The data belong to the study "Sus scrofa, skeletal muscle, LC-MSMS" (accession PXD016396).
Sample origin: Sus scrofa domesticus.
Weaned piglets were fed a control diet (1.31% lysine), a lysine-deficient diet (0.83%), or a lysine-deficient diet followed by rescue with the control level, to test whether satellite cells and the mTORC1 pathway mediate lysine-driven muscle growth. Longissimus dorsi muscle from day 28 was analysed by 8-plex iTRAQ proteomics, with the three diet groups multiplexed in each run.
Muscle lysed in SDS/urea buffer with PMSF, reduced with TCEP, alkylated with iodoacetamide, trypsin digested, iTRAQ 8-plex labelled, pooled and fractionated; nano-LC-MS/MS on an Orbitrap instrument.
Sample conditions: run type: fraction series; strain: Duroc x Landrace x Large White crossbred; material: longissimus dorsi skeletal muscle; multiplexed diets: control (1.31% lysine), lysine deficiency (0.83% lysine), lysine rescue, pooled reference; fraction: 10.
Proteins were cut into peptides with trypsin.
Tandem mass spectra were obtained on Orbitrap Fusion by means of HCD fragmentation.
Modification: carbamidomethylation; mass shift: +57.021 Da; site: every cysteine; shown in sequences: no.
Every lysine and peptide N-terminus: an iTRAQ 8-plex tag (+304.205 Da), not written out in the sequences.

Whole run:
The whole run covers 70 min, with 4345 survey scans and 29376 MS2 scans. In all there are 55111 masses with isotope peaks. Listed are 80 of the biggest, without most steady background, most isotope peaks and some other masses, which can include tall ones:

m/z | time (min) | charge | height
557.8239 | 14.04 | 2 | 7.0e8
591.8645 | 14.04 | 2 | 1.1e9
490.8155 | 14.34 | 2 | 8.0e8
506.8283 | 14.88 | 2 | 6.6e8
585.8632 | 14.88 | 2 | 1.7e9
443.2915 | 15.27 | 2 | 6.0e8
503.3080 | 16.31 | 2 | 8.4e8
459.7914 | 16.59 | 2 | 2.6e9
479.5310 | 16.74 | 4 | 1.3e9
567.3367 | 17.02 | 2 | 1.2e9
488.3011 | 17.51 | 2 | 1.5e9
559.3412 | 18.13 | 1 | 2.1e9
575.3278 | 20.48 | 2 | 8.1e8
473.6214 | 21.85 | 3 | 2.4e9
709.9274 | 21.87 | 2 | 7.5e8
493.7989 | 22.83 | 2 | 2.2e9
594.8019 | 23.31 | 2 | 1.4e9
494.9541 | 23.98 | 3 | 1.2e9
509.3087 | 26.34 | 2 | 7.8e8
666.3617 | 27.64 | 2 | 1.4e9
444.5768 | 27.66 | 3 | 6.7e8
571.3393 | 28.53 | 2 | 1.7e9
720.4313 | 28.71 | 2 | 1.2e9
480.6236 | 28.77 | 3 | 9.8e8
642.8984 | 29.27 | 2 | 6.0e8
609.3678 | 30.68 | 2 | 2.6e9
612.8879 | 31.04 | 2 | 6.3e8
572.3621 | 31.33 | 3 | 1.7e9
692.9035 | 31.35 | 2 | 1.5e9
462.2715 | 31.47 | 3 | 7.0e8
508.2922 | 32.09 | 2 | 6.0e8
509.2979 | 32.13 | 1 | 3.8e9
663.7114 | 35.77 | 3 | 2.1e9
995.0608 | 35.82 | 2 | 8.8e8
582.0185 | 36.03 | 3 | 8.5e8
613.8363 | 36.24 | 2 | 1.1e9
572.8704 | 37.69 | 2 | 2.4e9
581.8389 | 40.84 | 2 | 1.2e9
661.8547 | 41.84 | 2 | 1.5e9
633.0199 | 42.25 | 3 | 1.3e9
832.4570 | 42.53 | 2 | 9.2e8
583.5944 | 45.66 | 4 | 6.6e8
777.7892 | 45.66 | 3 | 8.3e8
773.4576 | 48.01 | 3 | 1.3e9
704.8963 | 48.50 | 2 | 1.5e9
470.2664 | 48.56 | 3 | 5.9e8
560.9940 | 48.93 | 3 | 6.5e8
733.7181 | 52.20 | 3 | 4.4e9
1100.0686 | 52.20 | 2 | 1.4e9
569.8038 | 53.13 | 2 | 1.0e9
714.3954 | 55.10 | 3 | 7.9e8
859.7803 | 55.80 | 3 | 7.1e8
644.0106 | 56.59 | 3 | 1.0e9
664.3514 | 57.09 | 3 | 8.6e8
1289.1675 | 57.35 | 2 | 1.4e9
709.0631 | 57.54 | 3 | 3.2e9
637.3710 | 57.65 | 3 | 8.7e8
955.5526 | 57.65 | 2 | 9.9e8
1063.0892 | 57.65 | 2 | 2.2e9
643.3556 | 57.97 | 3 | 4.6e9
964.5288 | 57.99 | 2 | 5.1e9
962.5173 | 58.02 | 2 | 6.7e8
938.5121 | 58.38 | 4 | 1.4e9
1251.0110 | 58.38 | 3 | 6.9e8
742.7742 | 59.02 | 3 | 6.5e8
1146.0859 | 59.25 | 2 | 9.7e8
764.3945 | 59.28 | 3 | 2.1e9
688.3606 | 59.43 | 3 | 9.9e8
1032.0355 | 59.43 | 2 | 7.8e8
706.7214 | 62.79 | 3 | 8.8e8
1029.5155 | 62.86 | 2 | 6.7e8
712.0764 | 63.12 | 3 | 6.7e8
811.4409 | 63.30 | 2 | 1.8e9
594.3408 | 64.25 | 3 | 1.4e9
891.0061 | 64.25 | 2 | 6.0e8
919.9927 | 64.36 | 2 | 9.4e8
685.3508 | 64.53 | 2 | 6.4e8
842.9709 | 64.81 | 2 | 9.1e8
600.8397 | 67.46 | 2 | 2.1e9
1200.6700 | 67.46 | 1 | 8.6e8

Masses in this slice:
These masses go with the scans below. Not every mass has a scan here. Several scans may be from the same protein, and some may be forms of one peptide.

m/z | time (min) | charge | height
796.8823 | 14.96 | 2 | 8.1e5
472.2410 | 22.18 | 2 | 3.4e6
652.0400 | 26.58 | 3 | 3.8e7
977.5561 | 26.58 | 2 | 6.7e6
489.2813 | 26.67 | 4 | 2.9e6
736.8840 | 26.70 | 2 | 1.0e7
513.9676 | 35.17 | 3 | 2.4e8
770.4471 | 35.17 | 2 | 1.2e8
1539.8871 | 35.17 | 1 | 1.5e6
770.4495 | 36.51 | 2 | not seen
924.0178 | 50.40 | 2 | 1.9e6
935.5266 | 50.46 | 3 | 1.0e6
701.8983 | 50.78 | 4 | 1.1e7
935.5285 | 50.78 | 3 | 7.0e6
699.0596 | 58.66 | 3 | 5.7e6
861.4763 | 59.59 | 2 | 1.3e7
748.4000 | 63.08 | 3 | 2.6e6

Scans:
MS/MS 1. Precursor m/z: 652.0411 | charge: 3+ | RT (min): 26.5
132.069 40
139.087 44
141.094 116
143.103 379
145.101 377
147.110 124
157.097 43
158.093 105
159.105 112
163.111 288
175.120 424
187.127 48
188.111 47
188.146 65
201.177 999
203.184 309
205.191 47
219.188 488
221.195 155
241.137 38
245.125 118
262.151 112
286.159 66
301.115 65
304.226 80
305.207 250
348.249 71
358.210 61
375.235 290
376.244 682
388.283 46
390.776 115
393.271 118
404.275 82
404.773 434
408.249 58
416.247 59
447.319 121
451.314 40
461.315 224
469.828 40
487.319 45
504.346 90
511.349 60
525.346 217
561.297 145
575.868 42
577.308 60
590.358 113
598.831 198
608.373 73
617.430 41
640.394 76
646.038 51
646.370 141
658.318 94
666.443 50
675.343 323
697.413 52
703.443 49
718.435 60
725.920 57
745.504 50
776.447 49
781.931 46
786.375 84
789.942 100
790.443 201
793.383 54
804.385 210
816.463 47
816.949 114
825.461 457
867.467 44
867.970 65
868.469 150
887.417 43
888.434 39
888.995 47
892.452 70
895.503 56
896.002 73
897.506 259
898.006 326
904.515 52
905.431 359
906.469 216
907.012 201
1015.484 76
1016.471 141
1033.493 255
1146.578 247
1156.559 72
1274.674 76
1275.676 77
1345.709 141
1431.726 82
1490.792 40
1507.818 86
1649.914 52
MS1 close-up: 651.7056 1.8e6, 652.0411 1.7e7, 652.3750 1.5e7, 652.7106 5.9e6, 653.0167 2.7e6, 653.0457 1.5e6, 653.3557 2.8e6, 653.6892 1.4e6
Peak annotations: 175.120 = y1 | 262.151 = y2 | 375.235 = y3 | 561.297 = y5 | 675.343 = y6 | 804.385 = y7 | 905.431 = y8 | 1033.493 = y9 | 1146.578 = y10 | 789.942 = y11^2 | 376.244 = b1 | 404.773 = b2^2 | 461.315 = b3^2 | 525.346 = b4^2 | 575.868 = b5^2 | 640.394 = b6^2 | 697.413 = b7^2 | 725.920 = b8^2 | 790.443 = b9^2 | 158.093 = y1-NH3 | 245.125 = y2-NH3 | 358.210 = y3-NH3 | 658.318 = y6-NH3 | 786.375 = y7-H2O | 887.417 = y8-H2O | 1015.484 = y9-H2O | 1016.471 = y9-NH3 | 781.931 = b9-NH3^2 | 348.249 = a1 | 646.038 = parent-H2O^3 | 646.370 = parent-NH3^3 | 301.115 = int. ENG
Candidate: AKLQTENGELSR
ID confidence: confident, 99%

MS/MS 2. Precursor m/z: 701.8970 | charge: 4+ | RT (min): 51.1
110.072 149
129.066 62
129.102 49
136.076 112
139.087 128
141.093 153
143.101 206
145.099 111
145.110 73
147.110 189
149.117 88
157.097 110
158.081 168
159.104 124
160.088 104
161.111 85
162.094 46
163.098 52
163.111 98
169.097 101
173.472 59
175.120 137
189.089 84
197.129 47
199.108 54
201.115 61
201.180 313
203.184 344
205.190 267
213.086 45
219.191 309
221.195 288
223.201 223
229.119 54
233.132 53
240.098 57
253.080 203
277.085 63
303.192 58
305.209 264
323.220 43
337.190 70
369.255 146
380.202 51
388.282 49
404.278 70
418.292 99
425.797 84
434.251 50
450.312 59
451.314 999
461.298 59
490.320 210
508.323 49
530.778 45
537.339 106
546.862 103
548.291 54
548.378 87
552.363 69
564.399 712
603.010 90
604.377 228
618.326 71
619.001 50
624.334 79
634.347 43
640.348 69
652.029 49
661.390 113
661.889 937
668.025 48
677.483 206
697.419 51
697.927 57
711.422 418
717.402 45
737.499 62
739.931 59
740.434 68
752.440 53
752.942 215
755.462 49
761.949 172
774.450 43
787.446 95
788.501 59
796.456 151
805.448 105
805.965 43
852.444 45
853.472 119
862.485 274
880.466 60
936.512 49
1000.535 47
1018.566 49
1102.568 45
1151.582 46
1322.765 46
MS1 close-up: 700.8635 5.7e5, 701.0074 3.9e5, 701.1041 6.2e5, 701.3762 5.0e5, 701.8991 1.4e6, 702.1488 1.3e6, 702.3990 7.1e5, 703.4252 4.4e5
Peak annotations: 451.314 = y1 | 564.399 = y2 | 677.483 = y3 | 737.499 = b1 | 369.255 = b1^2 | 425.797 = b2^2 | 490.320 = b3^2 | 546.862 = b4^2 | 604.377 = b5^2 | 1322.765 = b6 | 661.889 = b6^2 | 711.422 = b7^2 | 761.949 = b8^2 | 805.448 = b9^2 | 862.485 = b10^2 | 1000.535 = b12^2 | 788.501 = y4-NH3 | 752.942 = b8-H2O^2 | 796.456 = b9-H2O^2 | 853.472 = b10-H2O^2 | 305.209 = intact tag
Candidate: KLELDDVTSNM[Oxidation]EQIIK
ID confidence: confident, 99%

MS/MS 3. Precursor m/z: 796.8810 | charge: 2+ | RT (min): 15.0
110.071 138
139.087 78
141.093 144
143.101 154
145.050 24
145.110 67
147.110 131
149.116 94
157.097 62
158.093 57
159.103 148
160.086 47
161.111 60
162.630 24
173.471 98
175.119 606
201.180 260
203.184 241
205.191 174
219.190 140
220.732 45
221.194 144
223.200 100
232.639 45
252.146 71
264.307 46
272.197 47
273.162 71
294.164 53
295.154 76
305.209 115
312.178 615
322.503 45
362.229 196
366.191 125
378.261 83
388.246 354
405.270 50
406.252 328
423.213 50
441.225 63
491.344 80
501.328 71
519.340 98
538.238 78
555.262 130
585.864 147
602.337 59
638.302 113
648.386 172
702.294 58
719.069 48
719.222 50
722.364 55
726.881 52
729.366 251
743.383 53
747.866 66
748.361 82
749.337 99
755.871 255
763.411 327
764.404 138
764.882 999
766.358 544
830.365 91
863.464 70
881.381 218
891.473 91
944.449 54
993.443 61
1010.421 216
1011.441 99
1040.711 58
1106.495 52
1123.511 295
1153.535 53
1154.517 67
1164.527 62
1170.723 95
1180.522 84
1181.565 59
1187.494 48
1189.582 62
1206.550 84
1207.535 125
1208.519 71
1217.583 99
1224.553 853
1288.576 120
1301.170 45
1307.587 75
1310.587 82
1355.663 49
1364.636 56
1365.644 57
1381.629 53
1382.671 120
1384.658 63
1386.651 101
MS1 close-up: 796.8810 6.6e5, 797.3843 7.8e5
Peak annotations: 175.119 = y1 | 312.178 = y2 | 441.225 = y3 | 555.262 = y4 | 702.294 = y5 | 830.365 = y6 | 1187.494 = y9 | 406.252 = b1 | 519.340 = b2 | 648.386 = b3 | 763.411 = b4 | 891.473 = b5 | 158.093 = y1-NH3 | 294.164 = y2-H2O | 295.154 = y2-NH3 | 423.213 = y3-H2O | 538.238 = y4-NH3 | 638.302 = y5-CH4SO | 766.358 = y6-CH4SO | 881.381 = y7-CH4SO | 1010.421 = y8-CH4SO | 1123.511 = y9-CH4SO | 501.328 = b2-H2O | 378.261 = a1 | 491.344 = a2 | 764.882 = parent-CH4SO^2 | 110.071 = imm(H) | 305.209 = intact tag
Candidate: TLEDQM[Oxidation]NEHR
ID confidence: confident, 99%

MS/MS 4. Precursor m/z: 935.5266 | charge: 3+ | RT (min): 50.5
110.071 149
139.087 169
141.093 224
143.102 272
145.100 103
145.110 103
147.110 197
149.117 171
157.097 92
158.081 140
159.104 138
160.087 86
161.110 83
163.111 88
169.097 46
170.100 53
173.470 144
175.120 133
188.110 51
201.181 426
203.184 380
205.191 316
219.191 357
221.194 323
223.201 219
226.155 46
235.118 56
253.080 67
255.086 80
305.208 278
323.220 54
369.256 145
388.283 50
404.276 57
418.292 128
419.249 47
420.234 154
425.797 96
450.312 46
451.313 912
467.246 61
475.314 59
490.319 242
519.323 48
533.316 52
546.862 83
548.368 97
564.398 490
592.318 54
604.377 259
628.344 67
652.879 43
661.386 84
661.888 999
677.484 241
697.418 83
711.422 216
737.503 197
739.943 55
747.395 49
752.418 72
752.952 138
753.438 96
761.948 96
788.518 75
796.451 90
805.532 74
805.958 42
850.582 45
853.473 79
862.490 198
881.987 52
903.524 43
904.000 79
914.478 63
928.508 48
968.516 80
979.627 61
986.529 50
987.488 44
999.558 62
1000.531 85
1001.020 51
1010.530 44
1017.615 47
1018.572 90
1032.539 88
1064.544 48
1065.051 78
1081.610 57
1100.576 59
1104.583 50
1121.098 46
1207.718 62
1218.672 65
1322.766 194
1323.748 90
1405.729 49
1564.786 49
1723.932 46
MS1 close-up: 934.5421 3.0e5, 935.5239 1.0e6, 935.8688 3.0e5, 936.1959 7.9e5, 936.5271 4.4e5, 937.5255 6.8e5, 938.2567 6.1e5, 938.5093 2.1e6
Same neutral mass as scan 2, at another charge. Shared peaks include scan 2's b6^2, b7^2, b8^2, b10^2, b12^2, y1, y2 and y3.
Peak annotations: 451.313 = y1 | 564.398 = y2 | 677.484 = y3 | 805.532 = y4 | 1081.610 = y6 | 737.503 = b1 | 369.256 = b1^2 | 850.582 = b2 | 425.797 = b2^2 | 979.627 = b3 | 490.319 = b3^2 | 546.862 = b4^2 | 1207.718 = b5 | 604.377 = b5^2 | 1322.766 = b6 | 661.888 = b6^2 | 711.422 = b7^2 | 761.948 = b8^2 | 1723.932 = b10 | 862.490 = b10^2 | 1000.531 = b12^2 | 1064.544 = b13^2 | 1121.098 = b14^2 | 788.518 = y4-NH3 | 1017.615 = y6-CH4SO | 652.879 = b6-H2O^2 | 752.952 = b8-H2O^2 | 753.438 = b8-NH3^2 | 796.451 = b9-H2O^2 | 853.473 = b10-H2O^2 | 305.208 = intact tag | 1065.051 = b13^2 isotope
Candidate: KLELDDVTSNM[Oxidation]EQIIK
ID confidence: confident, 99%

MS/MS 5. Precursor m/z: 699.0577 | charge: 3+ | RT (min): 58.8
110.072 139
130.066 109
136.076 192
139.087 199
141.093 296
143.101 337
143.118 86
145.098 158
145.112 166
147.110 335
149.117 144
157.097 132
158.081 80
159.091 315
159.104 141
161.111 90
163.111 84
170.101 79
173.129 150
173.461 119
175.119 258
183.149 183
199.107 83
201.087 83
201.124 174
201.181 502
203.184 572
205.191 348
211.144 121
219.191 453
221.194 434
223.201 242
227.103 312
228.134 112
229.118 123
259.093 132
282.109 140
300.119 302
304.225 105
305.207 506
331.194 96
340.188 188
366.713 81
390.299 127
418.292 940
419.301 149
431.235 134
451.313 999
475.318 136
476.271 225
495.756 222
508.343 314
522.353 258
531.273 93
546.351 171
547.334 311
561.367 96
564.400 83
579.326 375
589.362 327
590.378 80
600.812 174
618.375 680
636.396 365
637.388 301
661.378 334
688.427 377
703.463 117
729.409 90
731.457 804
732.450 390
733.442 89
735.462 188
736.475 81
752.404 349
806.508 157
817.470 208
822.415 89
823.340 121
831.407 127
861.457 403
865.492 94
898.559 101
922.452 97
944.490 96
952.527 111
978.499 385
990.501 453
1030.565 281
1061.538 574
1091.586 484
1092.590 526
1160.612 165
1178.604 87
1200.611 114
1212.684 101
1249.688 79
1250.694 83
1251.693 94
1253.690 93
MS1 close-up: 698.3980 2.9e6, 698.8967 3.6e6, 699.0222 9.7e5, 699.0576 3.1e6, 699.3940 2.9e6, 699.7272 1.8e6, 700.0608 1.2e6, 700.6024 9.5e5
Peak annotations: 451.313 = y1 | 522.353 = y2 | 636.396 = y3 | 735.462 = y4 | 806.508 = y5 | 418.292 = b1 | 546.351 = b2 | 661.378 = b3 | 861.457 = b5 | 990.501 = b6 | 1061.538 = b7 | 1160.612 = b8 | 390.299 = a1
Candidate: LQDAEEAVEAVNAK
ID confidence: confident, 99%

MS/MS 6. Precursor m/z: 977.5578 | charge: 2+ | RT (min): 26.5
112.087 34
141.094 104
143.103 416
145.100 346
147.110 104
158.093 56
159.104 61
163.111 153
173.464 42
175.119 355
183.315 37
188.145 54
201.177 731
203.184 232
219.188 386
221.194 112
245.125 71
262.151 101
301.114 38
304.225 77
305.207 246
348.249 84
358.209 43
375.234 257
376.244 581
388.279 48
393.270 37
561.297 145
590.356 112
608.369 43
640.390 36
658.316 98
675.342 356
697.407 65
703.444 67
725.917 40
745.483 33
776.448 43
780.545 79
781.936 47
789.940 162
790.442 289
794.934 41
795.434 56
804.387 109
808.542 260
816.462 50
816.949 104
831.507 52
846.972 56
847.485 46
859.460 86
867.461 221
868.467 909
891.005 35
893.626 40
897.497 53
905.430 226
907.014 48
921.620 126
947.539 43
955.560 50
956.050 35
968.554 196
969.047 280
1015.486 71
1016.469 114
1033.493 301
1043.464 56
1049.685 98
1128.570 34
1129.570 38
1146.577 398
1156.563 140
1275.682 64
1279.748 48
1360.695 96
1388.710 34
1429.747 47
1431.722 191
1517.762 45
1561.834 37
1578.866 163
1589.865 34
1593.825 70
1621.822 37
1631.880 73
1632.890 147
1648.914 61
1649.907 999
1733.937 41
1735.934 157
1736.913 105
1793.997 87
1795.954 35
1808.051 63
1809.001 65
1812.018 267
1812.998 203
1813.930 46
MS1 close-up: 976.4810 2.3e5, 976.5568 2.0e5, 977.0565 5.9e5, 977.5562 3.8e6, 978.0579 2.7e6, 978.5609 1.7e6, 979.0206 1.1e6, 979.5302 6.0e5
Same neutral mass as scan 1, at another charge and at about the same time. The peaks in common include scan 1's y3, y5, y6, y7, y8, y9, y10 and y11^2.
Peak annotations: 175.119 = y1 | 262.151 = y2 | 375.234 = y3 | 561.297 = y5 | 675.342 = y6 | 804.387 = y7 | 905.430 = y8 | 1033.493 = y9 | 1146.577 = y10 | 1578.866 = y11 | 789.940 = y11^2 | 376.244 = b1 | 808.542 = b2 | 921.620 = b3 | 1049.685 = b4 | 640.390 = b6^2 | 697.407 = b7^2 | 725.917 = b8^2 | 790.442 = b9^2 | 158.093 = y1-NH3 | 245.125 = y2-NH3 | 358.209 = y3-NH3 | 658.316 = y6-NH3 | 1015.486 = y9-H2O | 1016.469 = y9-NH3 | 1128.570 = y10-H2O | 1129.570 = y10-NH3 | 1561.834 = y11-NH3 | 781.936 = b9-NH3^2 | 348.249 = a1 | 780.545 = a2 | 893.626 = a3 | 968.554 = parent-H2O^2 | 969.047 = parent-NH3^2 | 301.114 = int. ENG | 112.087 = imm(R-NH3)
Candidate: AKLQTENGELSR
ID confidence: confident, 99%

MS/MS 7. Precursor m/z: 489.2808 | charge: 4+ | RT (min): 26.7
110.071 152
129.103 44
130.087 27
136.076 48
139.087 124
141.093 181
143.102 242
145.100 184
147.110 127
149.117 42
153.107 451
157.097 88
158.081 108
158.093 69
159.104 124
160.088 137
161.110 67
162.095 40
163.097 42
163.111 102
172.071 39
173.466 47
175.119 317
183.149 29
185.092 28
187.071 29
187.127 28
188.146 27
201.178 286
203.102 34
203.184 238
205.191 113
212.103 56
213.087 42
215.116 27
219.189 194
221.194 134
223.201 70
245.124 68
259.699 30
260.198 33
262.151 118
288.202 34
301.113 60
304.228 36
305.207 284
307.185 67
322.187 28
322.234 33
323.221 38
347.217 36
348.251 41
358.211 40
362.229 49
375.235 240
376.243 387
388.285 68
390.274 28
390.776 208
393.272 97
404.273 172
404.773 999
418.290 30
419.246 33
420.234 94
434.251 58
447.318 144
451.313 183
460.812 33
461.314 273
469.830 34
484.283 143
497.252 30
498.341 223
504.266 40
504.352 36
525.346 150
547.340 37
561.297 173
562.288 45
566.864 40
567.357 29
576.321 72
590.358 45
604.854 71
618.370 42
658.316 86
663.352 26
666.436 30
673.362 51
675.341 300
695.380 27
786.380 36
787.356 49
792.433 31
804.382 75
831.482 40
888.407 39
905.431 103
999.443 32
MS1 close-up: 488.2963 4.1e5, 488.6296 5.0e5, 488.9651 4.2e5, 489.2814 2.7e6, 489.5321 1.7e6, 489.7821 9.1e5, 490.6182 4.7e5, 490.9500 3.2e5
The same neutral mass as scan 6, at another charge and at about the same time. The peaks in common include scan 6's b1, y1, y2, y3, y5, y6, y7 and y8.
Peak annotations: 175.119 = y1 | 262.151 = y2 | 375.235 = y3 | 561.297 = y5 | 675.341 = y6 | 804.382 = y7 | 905.431 = y8 | 376.243 = b1 | 404.773 = b2^2 | 461.314 = b3^2 | 525.346 = b4^2 | 158.093 = y1-NH3 | 245.124 = y2-NH3 | 358.211 = y3-NH3 | 658.316 = y6-NH3 | 786.380 = y7-H2O | 787.356 = y7-NH3 | 888.407 = y8-NH3 | 566.864 = b5-H2O^2 | 567.357 = b5-NH3^2 | 348.251 = a1 | 301.113 = int. ENG
Candidate: AKLQTENGELSR
ID confidence: confident, 99%

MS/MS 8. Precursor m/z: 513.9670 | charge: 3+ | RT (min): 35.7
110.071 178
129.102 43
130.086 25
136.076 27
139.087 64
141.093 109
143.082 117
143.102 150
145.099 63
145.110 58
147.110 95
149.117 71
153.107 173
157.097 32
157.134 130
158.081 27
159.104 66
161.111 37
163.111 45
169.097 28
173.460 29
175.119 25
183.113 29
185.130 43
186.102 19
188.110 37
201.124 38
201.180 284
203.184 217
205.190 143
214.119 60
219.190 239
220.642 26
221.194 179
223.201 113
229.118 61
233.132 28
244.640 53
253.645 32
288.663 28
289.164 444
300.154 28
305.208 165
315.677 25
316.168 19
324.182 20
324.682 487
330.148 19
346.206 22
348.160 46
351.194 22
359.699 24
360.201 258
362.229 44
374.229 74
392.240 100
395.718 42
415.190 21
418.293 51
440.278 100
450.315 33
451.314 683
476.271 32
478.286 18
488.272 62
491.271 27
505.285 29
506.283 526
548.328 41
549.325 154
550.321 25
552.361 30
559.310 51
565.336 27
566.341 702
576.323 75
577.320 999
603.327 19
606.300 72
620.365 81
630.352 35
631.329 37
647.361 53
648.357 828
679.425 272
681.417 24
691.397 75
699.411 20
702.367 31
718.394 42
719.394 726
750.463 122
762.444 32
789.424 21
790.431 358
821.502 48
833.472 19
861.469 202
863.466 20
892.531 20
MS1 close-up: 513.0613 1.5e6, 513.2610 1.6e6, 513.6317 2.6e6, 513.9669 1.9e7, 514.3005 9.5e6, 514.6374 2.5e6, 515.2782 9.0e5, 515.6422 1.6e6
Peak annotations: 451.314 = y1 | 566.341 = y2 | 679.425 = y3 | 750.463 = y4 | 821.502 = y5 | 892.531 = y6 | 392.240 = b1 | 506.283 = b2 | 577.320 = b3 | 648.357 = b4 | 719.394 = b5 | 790.431 = b6 | 861.469 = b7 | 548.328 = y2-H2O | 488.272 = b2-H2O | 559.310 = b3-H2O | 630.352 = b4-H2O | 631.329 = b4-NH3 | 702.367 = b5-NH3 | 478.286 = a2 | 549.325 = a3 | 620.365 = a4 | 691.397 = a5 | 833.472 = a7 | 143.082 = int. AA | 214.119 = int. AAA | 229.118 = int. LD | 300.154 = int. ALD
Candidate: SNAAAAALDK
ID confidence: confident, 99%

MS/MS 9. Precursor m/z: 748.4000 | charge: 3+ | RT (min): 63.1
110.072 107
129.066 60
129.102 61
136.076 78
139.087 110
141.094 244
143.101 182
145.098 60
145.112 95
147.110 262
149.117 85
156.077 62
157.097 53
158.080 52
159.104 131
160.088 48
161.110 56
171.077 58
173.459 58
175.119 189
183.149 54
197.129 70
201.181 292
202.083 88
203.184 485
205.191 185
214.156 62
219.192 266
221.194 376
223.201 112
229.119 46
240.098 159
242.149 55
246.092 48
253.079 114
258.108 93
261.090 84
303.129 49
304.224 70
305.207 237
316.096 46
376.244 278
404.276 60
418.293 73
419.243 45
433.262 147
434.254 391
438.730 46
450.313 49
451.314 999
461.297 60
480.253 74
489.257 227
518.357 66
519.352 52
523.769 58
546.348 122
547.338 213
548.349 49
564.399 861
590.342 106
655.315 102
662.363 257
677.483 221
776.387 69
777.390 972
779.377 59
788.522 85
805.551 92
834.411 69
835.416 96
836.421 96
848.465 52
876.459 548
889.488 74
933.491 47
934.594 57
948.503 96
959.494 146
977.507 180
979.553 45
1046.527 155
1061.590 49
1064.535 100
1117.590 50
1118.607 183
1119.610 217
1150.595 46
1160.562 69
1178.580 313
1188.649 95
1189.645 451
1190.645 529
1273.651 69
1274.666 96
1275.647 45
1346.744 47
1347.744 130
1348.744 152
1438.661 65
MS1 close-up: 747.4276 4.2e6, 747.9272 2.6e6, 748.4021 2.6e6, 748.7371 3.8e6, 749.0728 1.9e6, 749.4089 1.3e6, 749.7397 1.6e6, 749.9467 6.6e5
Compared with scan 4, the neutral mass is about 561.38 Da lighter. The peaks in common include that scan's y1, y2 and y3.
Peak annotations: 451.314 = y1 | 564.399 = y2 | 677.483 = y3 | 934.594 = y5 | 590.342 = y7^2 | 434.254 = b1 | 547.338 = b2 | 662.363 = b3 | 777.390 = b4 | 876.459 = b5 | 977.507 = b6 | 1064.535 = b7 | 1178.580 = b8 | 1438.661 = b10 | 788.522 = y4-NH3 | 959.494 = b6-H2O | 1046.527 = b7-H2O | 1160.562 = b8-H2O | 848.465 = a5 | 303.129 = int. TSN
Candidate: ELDDVTSNMEQIIK
ID confidence: confident, 99%

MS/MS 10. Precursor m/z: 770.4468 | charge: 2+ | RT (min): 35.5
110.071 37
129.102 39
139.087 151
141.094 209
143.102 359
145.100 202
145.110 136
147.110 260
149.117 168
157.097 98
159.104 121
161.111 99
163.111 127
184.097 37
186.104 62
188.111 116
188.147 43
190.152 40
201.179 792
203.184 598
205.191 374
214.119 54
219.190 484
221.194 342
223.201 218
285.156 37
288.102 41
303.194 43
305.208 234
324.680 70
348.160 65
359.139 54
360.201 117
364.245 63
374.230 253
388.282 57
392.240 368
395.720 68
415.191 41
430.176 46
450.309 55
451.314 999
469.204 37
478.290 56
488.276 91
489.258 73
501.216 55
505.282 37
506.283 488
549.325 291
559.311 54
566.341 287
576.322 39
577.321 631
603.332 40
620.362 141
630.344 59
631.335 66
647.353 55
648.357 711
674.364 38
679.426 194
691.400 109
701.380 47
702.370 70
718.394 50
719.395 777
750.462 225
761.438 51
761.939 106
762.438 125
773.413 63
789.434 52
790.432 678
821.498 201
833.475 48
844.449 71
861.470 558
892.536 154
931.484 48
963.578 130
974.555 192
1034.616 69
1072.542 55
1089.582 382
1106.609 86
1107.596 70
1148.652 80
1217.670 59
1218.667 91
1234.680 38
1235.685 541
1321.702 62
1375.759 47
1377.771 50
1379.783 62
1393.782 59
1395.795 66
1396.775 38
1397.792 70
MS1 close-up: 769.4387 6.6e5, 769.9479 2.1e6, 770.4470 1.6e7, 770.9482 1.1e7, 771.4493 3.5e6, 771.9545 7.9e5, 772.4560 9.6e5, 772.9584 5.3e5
The same neutral mass as scan 8, in a different charge state and at about the same time. Shared peaks include scan 8's b6, b7, y1, y2, y3, y4, y5 and y6.
Peak annotations: 451.314 = y1 | 566.341 = y2 | 679.426 = y3 | 750.462 = y4 | 821.498 = y5 | 892.536 = y6 | 963.578 = y7 | 1034.616 = y8 | 1148.652 = y9 | 392.240 = b1 | 506.283 = b2 | 577.321 = b3 | 648.357 = b4 | 719.395 = b5 | 790.432 = b6 | 861.470 = b7 | 974.555 = b8 | 1089.582 = b9 | 488.276 = b2-H2O | 489.258 = b2-NH3 | 559.311 = b3-H2O | 630.344 = b4-H2O | 631.335 = b4-NH3 | 701.380 = b5-H2O | 702.370 = b5-NH3 | 844.449 = b7-NH3 | 364.245 = a1 | 478.290 = a2 | 549.325 = a3 | 620.362 = a4 | 691.400 = a5 | 762.438 = a6 | 833.475 = a7 | 761.438 = parent-H2O^2 | 761.939 = parent-NH3^2 | 214.119 = int. AAA | 285.156 = int. AAAA
Candidate: SNAAAAALDK
ID confidence: confident, 99%

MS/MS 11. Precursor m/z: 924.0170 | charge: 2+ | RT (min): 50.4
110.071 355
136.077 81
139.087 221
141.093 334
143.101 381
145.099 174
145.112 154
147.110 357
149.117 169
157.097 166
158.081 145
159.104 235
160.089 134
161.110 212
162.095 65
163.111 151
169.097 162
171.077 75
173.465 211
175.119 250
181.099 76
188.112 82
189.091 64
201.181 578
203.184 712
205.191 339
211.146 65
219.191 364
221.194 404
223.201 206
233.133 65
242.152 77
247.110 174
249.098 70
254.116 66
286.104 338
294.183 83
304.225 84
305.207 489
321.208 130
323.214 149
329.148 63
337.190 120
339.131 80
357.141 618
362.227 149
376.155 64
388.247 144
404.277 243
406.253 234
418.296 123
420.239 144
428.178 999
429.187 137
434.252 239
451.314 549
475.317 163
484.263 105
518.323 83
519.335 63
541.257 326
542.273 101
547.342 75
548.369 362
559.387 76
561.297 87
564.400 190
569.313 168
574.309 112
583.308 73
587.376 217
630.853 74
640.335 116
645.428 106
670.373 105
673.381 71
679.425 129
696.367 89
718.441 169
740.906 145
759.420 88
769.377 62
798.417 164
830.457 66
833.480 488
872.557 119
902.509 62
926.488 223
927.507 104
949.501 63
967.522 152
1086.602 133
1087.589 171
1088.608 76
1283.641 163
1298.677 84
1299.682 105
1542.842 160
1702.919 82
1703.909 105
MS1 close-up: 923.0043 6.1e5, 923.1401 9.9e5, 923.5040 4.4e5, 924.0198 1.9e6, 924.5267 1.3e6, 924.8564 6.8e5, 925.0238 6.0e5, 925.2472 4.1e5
Peak annotations: 451.314 = y1 | 564.400 = y2 | 679.425 = y3 | 406.253 = b1 | 569.313 = b2 | 670.373 = b3 | 798.417 = b4 | 926.488 = b5 | 1283.641 = b8 | 630.853 = y8-H2O^2 | 136.077 = imm(Y)
Candidate: TYTQQLEDLK
ID confidence: fairly confident, 90%

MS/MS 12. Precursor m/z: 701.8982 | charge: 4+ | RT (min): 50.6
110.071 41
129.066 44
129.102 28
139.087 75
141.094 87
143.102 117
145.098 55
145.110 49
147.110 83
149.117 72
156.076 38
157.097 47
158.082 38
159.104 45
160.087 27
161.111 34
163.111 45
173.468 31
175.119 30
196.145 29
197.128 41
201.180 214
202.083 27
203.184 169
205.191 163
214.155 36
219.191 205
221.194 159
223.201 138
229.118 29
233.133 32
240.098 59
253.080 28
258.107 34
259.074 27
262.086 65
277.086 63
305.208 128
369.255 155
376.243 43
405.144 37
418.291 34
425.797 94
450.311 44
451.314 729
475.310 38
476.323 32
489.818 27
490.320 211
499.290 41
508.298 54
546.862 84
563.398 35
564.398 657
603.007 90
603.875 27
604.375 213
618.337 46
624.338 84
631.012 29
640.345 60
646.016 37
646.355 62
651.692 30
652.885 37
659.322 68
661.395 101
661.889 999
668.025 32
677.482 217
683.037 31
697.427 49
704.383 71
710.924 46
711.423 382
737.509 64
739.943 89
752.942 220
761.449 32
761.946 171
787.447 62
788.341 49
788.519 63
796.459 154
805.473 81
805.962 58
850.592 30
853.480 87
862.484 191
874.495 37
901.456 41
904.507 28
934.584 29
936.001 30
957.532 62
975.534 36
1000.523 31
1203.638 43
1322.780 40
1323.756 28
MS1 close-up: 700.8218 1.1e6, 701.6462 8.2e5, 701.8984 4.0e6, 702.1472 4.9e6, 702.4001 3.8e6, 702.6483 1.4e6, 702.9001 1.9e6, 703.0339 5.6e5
Same precursor as scan 2 and at about the same time. Shared peaks include scan 2's b6^2, b7^2, b8^2, b10^2, b12^2, y1, y2 and y3.
Peak annotations: 451.314 = y1 | 564.398 = y2 | 677.482 = y3 | 934.584 = y5 | 737.509 = b1 | 369.255 = b1^2 | 850.592 = b2 | 425.797 = b2^2 | 490.320 = b3^2 | 546.862 = b4^2 | 604.375 = b5^2 | 1322.780 = b6 | 661.889 = b6^2 | 711.423 = b7^2 | 761.946 = b8^2 | 862.484 = b10^2 | 936.001 = b11^2 | 1000.523 = b12^2 | 788.519 = y4-NH3 | 652.885 = b6-H2O^2 | 752.942 = b8-H2O^2 | 796.459 = b9-H2O^2 | 853.480 = b10-H2O^2 | 202.083 = int. SN | 229.118 = int. LD | 240.098 = int. EQ-H2O | 258.107 = int. EQ | 259.074 = int. M[Oxidation]E-H2O | 262.086 = int. NM[Oxidation] | 277.086 = int. M[Oxidation]E | 405.144 = int. M[Oxidation]EQ
Candidate: KLELDDVTSNM[Oxidation]EQIIK
ID confidence: confident, 99%

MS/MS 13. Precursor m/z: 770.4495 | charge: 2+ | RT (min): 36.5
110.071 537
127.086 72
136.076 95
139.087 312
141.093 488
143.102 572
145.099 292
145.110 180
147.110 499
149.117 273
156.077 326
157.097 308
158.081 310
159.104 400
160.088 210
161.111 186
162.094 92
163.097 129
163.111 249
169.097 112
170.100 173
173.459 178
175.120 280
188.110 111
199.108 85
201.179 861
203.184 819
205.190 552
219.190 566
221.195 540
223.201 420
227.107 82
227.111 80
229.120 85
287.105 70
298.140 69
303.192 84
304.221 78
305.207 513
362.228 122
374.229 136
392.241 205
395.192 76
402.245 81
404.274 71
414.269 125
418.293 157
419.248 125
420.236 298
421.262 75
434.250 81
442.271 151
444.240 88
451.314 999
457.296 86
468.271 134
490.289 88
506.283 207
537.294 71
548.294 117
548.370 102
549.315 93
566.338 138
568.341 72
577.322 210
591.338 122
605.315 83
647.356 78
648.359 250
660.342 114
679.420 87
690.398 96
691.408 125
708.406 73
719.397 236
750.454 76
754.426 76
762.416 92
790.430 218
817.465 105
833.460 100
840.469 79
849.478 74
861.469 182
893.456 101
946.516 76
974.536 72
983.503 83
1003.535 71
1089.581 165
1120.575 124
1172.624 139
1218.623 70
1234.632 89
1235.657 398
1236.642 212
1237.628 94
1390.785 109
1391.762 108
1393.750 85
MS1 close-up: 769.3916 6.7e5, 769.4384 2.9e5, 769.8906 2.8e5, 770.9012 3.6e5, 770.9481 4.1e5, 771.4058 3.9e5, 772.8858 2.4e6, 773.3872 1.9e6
Same neutral mass as scan 8, at another charge. Recurring here: scan 8's b4, b5, b6, b7, y1, y2, y3 and y4.
Peak annotations: 451.314 = y1 | 566.338 = y2 | 679.420 = y3 | 750.454 = y4 | 392.241 = b1 | 506.283 = b2 | 577.322 = b3 | 648.359 = b4 | 719.397 = b5 | 790.430 = b6 | 861.469 = b7 | 974.536 = b8 | 1089.581 = b9 | 549.315 = y2-NH3 | 402.245 = y5-H2O^2 | 305.207 = intact tag
Candidate: SNAAAAALDK
ID confidence: confident, 99%

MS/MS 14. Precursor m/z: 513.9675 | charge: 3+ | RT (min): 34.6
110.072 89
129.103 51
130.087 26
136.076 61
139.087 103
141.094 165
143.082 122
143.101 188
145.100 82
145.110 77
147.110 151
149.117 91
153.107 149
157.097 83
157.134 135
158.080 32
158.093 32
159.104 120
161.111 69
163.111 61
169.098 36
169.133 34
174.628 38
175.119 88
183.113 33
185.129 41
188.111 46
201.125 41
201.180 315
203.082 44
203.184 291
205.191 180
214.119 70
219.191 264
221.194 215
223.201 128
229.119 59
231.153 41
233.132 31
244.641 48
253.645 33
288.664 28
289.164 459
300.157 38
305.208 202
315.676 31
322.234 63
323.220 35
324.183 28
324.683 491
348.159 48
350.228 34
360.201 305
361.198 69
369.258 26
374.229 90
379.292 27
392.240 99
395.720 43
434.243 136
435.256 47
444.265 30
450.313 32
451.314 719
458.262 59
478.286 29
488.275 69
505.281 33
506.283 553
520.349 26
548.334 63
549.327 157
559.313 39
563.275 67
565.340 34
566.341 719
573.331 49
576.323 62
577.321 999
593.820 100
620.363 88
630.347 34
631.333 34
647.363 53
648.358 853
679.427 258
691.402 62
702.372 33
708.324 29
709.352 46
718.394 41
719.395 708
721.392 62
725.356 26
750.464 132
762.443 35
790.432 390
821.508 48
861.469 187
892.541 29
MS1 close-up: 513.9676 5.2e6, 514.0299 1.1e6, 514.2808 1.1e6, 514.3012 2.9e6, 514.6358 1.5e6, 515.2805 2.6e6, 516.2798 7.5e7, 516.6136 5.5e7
The same precursor as scan 8. The peaks in common include that scan's b6, b7, y1, y2, y3, y4, y5 and y6.
Peak annotations: 451.314 = y1 | 566.341 = y2 | 679.427 = y3 | 750.464 = y4 | 821.508 = y5 | 892.541 = y6 | 392.240 = b1 | 506.283 = b2 | 577.321 = b3 | 648.358 = b4 | 719.395 = b5 | 790.432 = b6 | 861.469 = b7 | 548.334 = y2-H2O | 488.275 = b2-H2O | 559.313 = b3-H2O | 630.347 = b4-H2O | 631.333 = b4-NH3 | 702.372 = b5-NH3 | 478.286 = a2 | 549.327 = a3 | 620.363 = a4 | 691.402 = a5 | 143.082 = int. AA | 157.134 = int. AL-CO | 185.129 = int. AL | 214.119 = int. AAA | 229.119 = int. LD | 300.157 = int. ALD
Candidate: SNAAAAALDK
ID confidence: confident, 99%

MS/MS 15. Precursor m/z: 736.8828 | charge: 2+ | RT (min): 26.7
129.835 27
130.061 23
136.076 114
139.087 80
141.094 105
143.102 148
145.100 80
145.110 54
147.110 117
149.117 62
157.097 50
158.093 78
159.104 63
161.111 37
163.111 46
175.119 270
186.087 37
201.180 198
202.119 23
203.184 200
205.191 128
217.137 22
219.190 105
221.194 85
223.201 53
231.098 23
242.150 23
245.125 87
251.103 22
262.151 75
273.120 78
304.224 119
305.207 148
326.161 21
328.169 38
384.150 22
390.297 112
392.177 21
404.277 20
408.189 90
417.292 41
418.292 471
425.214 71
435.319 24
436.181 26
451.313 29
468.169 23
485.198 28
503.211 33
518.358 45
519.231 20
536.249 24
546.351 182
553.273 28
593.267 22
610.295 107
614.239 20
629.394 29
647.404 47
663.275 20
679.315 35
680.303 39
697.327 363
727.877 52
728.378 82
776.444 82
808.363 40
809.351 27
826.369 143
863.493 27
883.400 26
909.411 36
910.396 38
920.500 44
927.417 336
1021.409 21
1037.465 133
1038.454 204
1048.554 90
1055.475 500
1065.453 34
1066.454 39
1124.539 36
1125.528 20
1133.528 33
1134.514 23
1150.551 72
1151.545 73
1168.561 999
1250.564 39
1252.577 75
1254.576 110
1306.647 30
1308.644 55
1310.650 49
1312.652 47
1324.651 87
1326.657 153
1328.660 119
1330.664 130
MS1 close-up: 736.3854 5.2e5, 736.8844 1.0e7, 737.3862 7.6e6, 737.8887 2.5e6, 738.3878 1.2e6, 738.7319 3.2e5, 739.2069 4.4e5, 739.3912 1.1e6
Peak annotations: 175.119 = y1 | 262.151 = y2 | 697.327 = y6 | 826.369 = y7 | 927.417 = y8 | 1055.475 = y9 | 418.292 = b1 | 546.351 = b2 | 647.404 = b3 | 776.444 = b4 | 158.093 = y1-NH3 | 245.125 = y2-NH3 | 679.315 = y6-H2O | 680.303 = y6-NH3 | 808.363 = y7-H2O | 809.351 = y7-NH3 | 909.411 = y8-H2O | 910.396 = y8-NH3 | 1037.465 = y9-H2O | 1038.454 = y9-NH3 | 519.231 = y9-H2O^2 | 629.394 = b3-H2O | 390.297 = a1 | 518.358 = a2 | 727.877 = parent-H2O^2 | 728.378 = parent-NH3^2 | 436.181 = int. NGE[Cation:Na]L
Candidate: LQTENGELSR with a sodium ion in place of a proton (+21.982 Da) (unlocalised)
ID confidence: fairly confident, 90%

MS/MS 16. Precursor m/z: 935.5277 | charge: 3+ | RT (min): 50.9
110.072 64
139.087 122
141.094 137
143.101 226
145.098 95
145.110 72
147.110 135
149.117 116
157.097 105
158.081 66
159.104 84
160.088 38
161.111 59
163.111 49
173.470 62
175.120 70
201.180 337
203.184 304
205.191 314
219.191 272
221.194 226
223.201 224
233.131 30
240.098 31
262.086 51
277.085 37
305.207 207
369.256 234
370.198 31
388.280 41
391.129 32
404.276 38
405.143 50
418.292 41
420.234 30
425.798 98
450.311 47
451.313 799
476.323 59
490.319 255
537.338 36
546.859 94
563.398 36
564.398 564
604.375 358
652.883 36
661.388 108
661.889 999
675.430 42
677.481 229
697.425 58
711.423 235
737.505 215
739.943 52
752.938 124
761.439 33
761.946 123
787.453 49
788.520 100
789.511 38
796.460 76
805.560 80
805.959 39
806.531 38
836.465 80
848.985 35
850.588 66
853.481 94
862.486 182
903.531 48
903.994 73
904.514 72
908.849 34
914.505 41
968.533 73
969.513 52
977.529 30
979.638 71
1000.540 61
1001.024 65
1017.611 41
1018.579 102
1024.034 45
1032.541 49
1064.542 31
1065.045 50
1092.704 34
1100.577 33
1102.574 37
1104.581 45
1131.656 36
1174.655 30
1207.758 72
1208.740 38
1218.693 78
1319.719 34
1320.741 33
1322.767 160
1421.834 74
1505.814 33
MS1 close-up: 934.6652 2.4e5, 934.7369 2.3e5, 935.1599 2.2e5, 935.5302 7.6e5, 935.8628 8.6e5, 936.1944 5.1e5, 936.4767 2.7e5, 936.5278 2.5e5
Same neutral mass as scan 2, at another charge and at about the same time. Shared peaks include that scan's b6, b6^2, b7^2, b8^2, b10^2, y1, y2 and y3.
Peak annotations: 451.313 = y1 | 564.398 = y2 | 677.481 = y3 | 737.505 = b1 | 369.256 = b1^2 | 850.588 = b2 | 425.798 = b2^2 | 979.638 = b3 | 490.319 = b3^2 | 1092.704 = b4 | 546.859 = b4^2 | 1207.758 = b5 | 604.375 = b5^2 | 1322.767 = b6 | 661.889 = b6^2 | 1421.834 = b7 | 711.423 = b7^2 | 761.946 = b8^2 | 862.486 = b10^2 | 1064.542 = b13^2 | 788.520 = y4-NH3 | 1017.611 = y6-CH4SO | 1131.656 = y7-CH4SO | 1218.693 = y8-CH4SO | 652.883 = b6-H2O^2 | 752.938 = b8-H2O^2 | 796.460 = b9-H2O^2 | 853.481 = b10-H2O^2 | 262.086 = int. NM[Oxidation] | 277.085 = int. M[Oxidation]E | 405.143 = int. M[Oxidation]EQ | 1065.045 = b13^2 isotope
Candidate: KLELDDVTSNM[Oxidation]EQIIK
ID confidence: confident, 99%

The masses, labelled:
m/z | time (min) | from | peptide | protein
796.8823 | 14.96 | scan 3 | TLEDQM[Oxidation]NEHR | MYH7
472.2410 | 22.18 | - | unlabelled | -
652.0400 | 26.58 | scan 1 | AKLQTENGELSR | MYH7
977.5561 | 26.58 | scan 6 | AKLQTENGELSR | MYH7
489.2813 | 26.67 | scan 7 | AKLQTENGELSR | MYH7
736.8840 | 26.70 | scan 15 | LQTENGELSR and a sodium ion in place of a proton (+21.982 Da), position not fixed by the fragments | MYH7
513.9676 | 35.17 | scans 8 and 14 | SNAAAAALDK | MYH7
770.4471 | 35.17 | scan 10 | SNAAAAALDK | MYH7
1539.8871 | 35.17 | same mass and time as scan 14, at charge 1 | SNAAAAALDK | MYH7
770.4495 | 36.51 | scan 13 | SNAAAAALDK | MYH7
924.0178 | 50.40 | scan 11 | TYTQQLEDLK | MYH7
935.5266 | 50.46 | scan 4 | KLELDDVTSNM[Oxidation]EQIIK | MYH7
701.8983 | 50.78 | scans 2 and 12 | KLELDDVTSNM[Oxidation]EQIIK | MYH7
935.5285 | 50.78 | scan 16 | KLELDDVTSNM[Oxidation]EQIIK | MYH7
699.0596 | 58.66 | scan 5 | LQDAEEAVEAVNAK | MYH7
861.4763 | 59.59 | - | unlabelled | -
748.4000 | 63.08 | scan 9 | ELDDVTSNMEQIIK | MYH7

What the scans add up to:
- Scans 1, 2, 3, 4, 5, 6, 7, 8, 9, 10, 11, 12, 13, 14, 15 and 16: 8 peptides of Myosin-7 (MYH7, P79293). These scans cover residues 1225-1240, 1251-1260, 1278-1289, 1307-1316, 1397-1410 and 1435-1444 of its 1935 residues.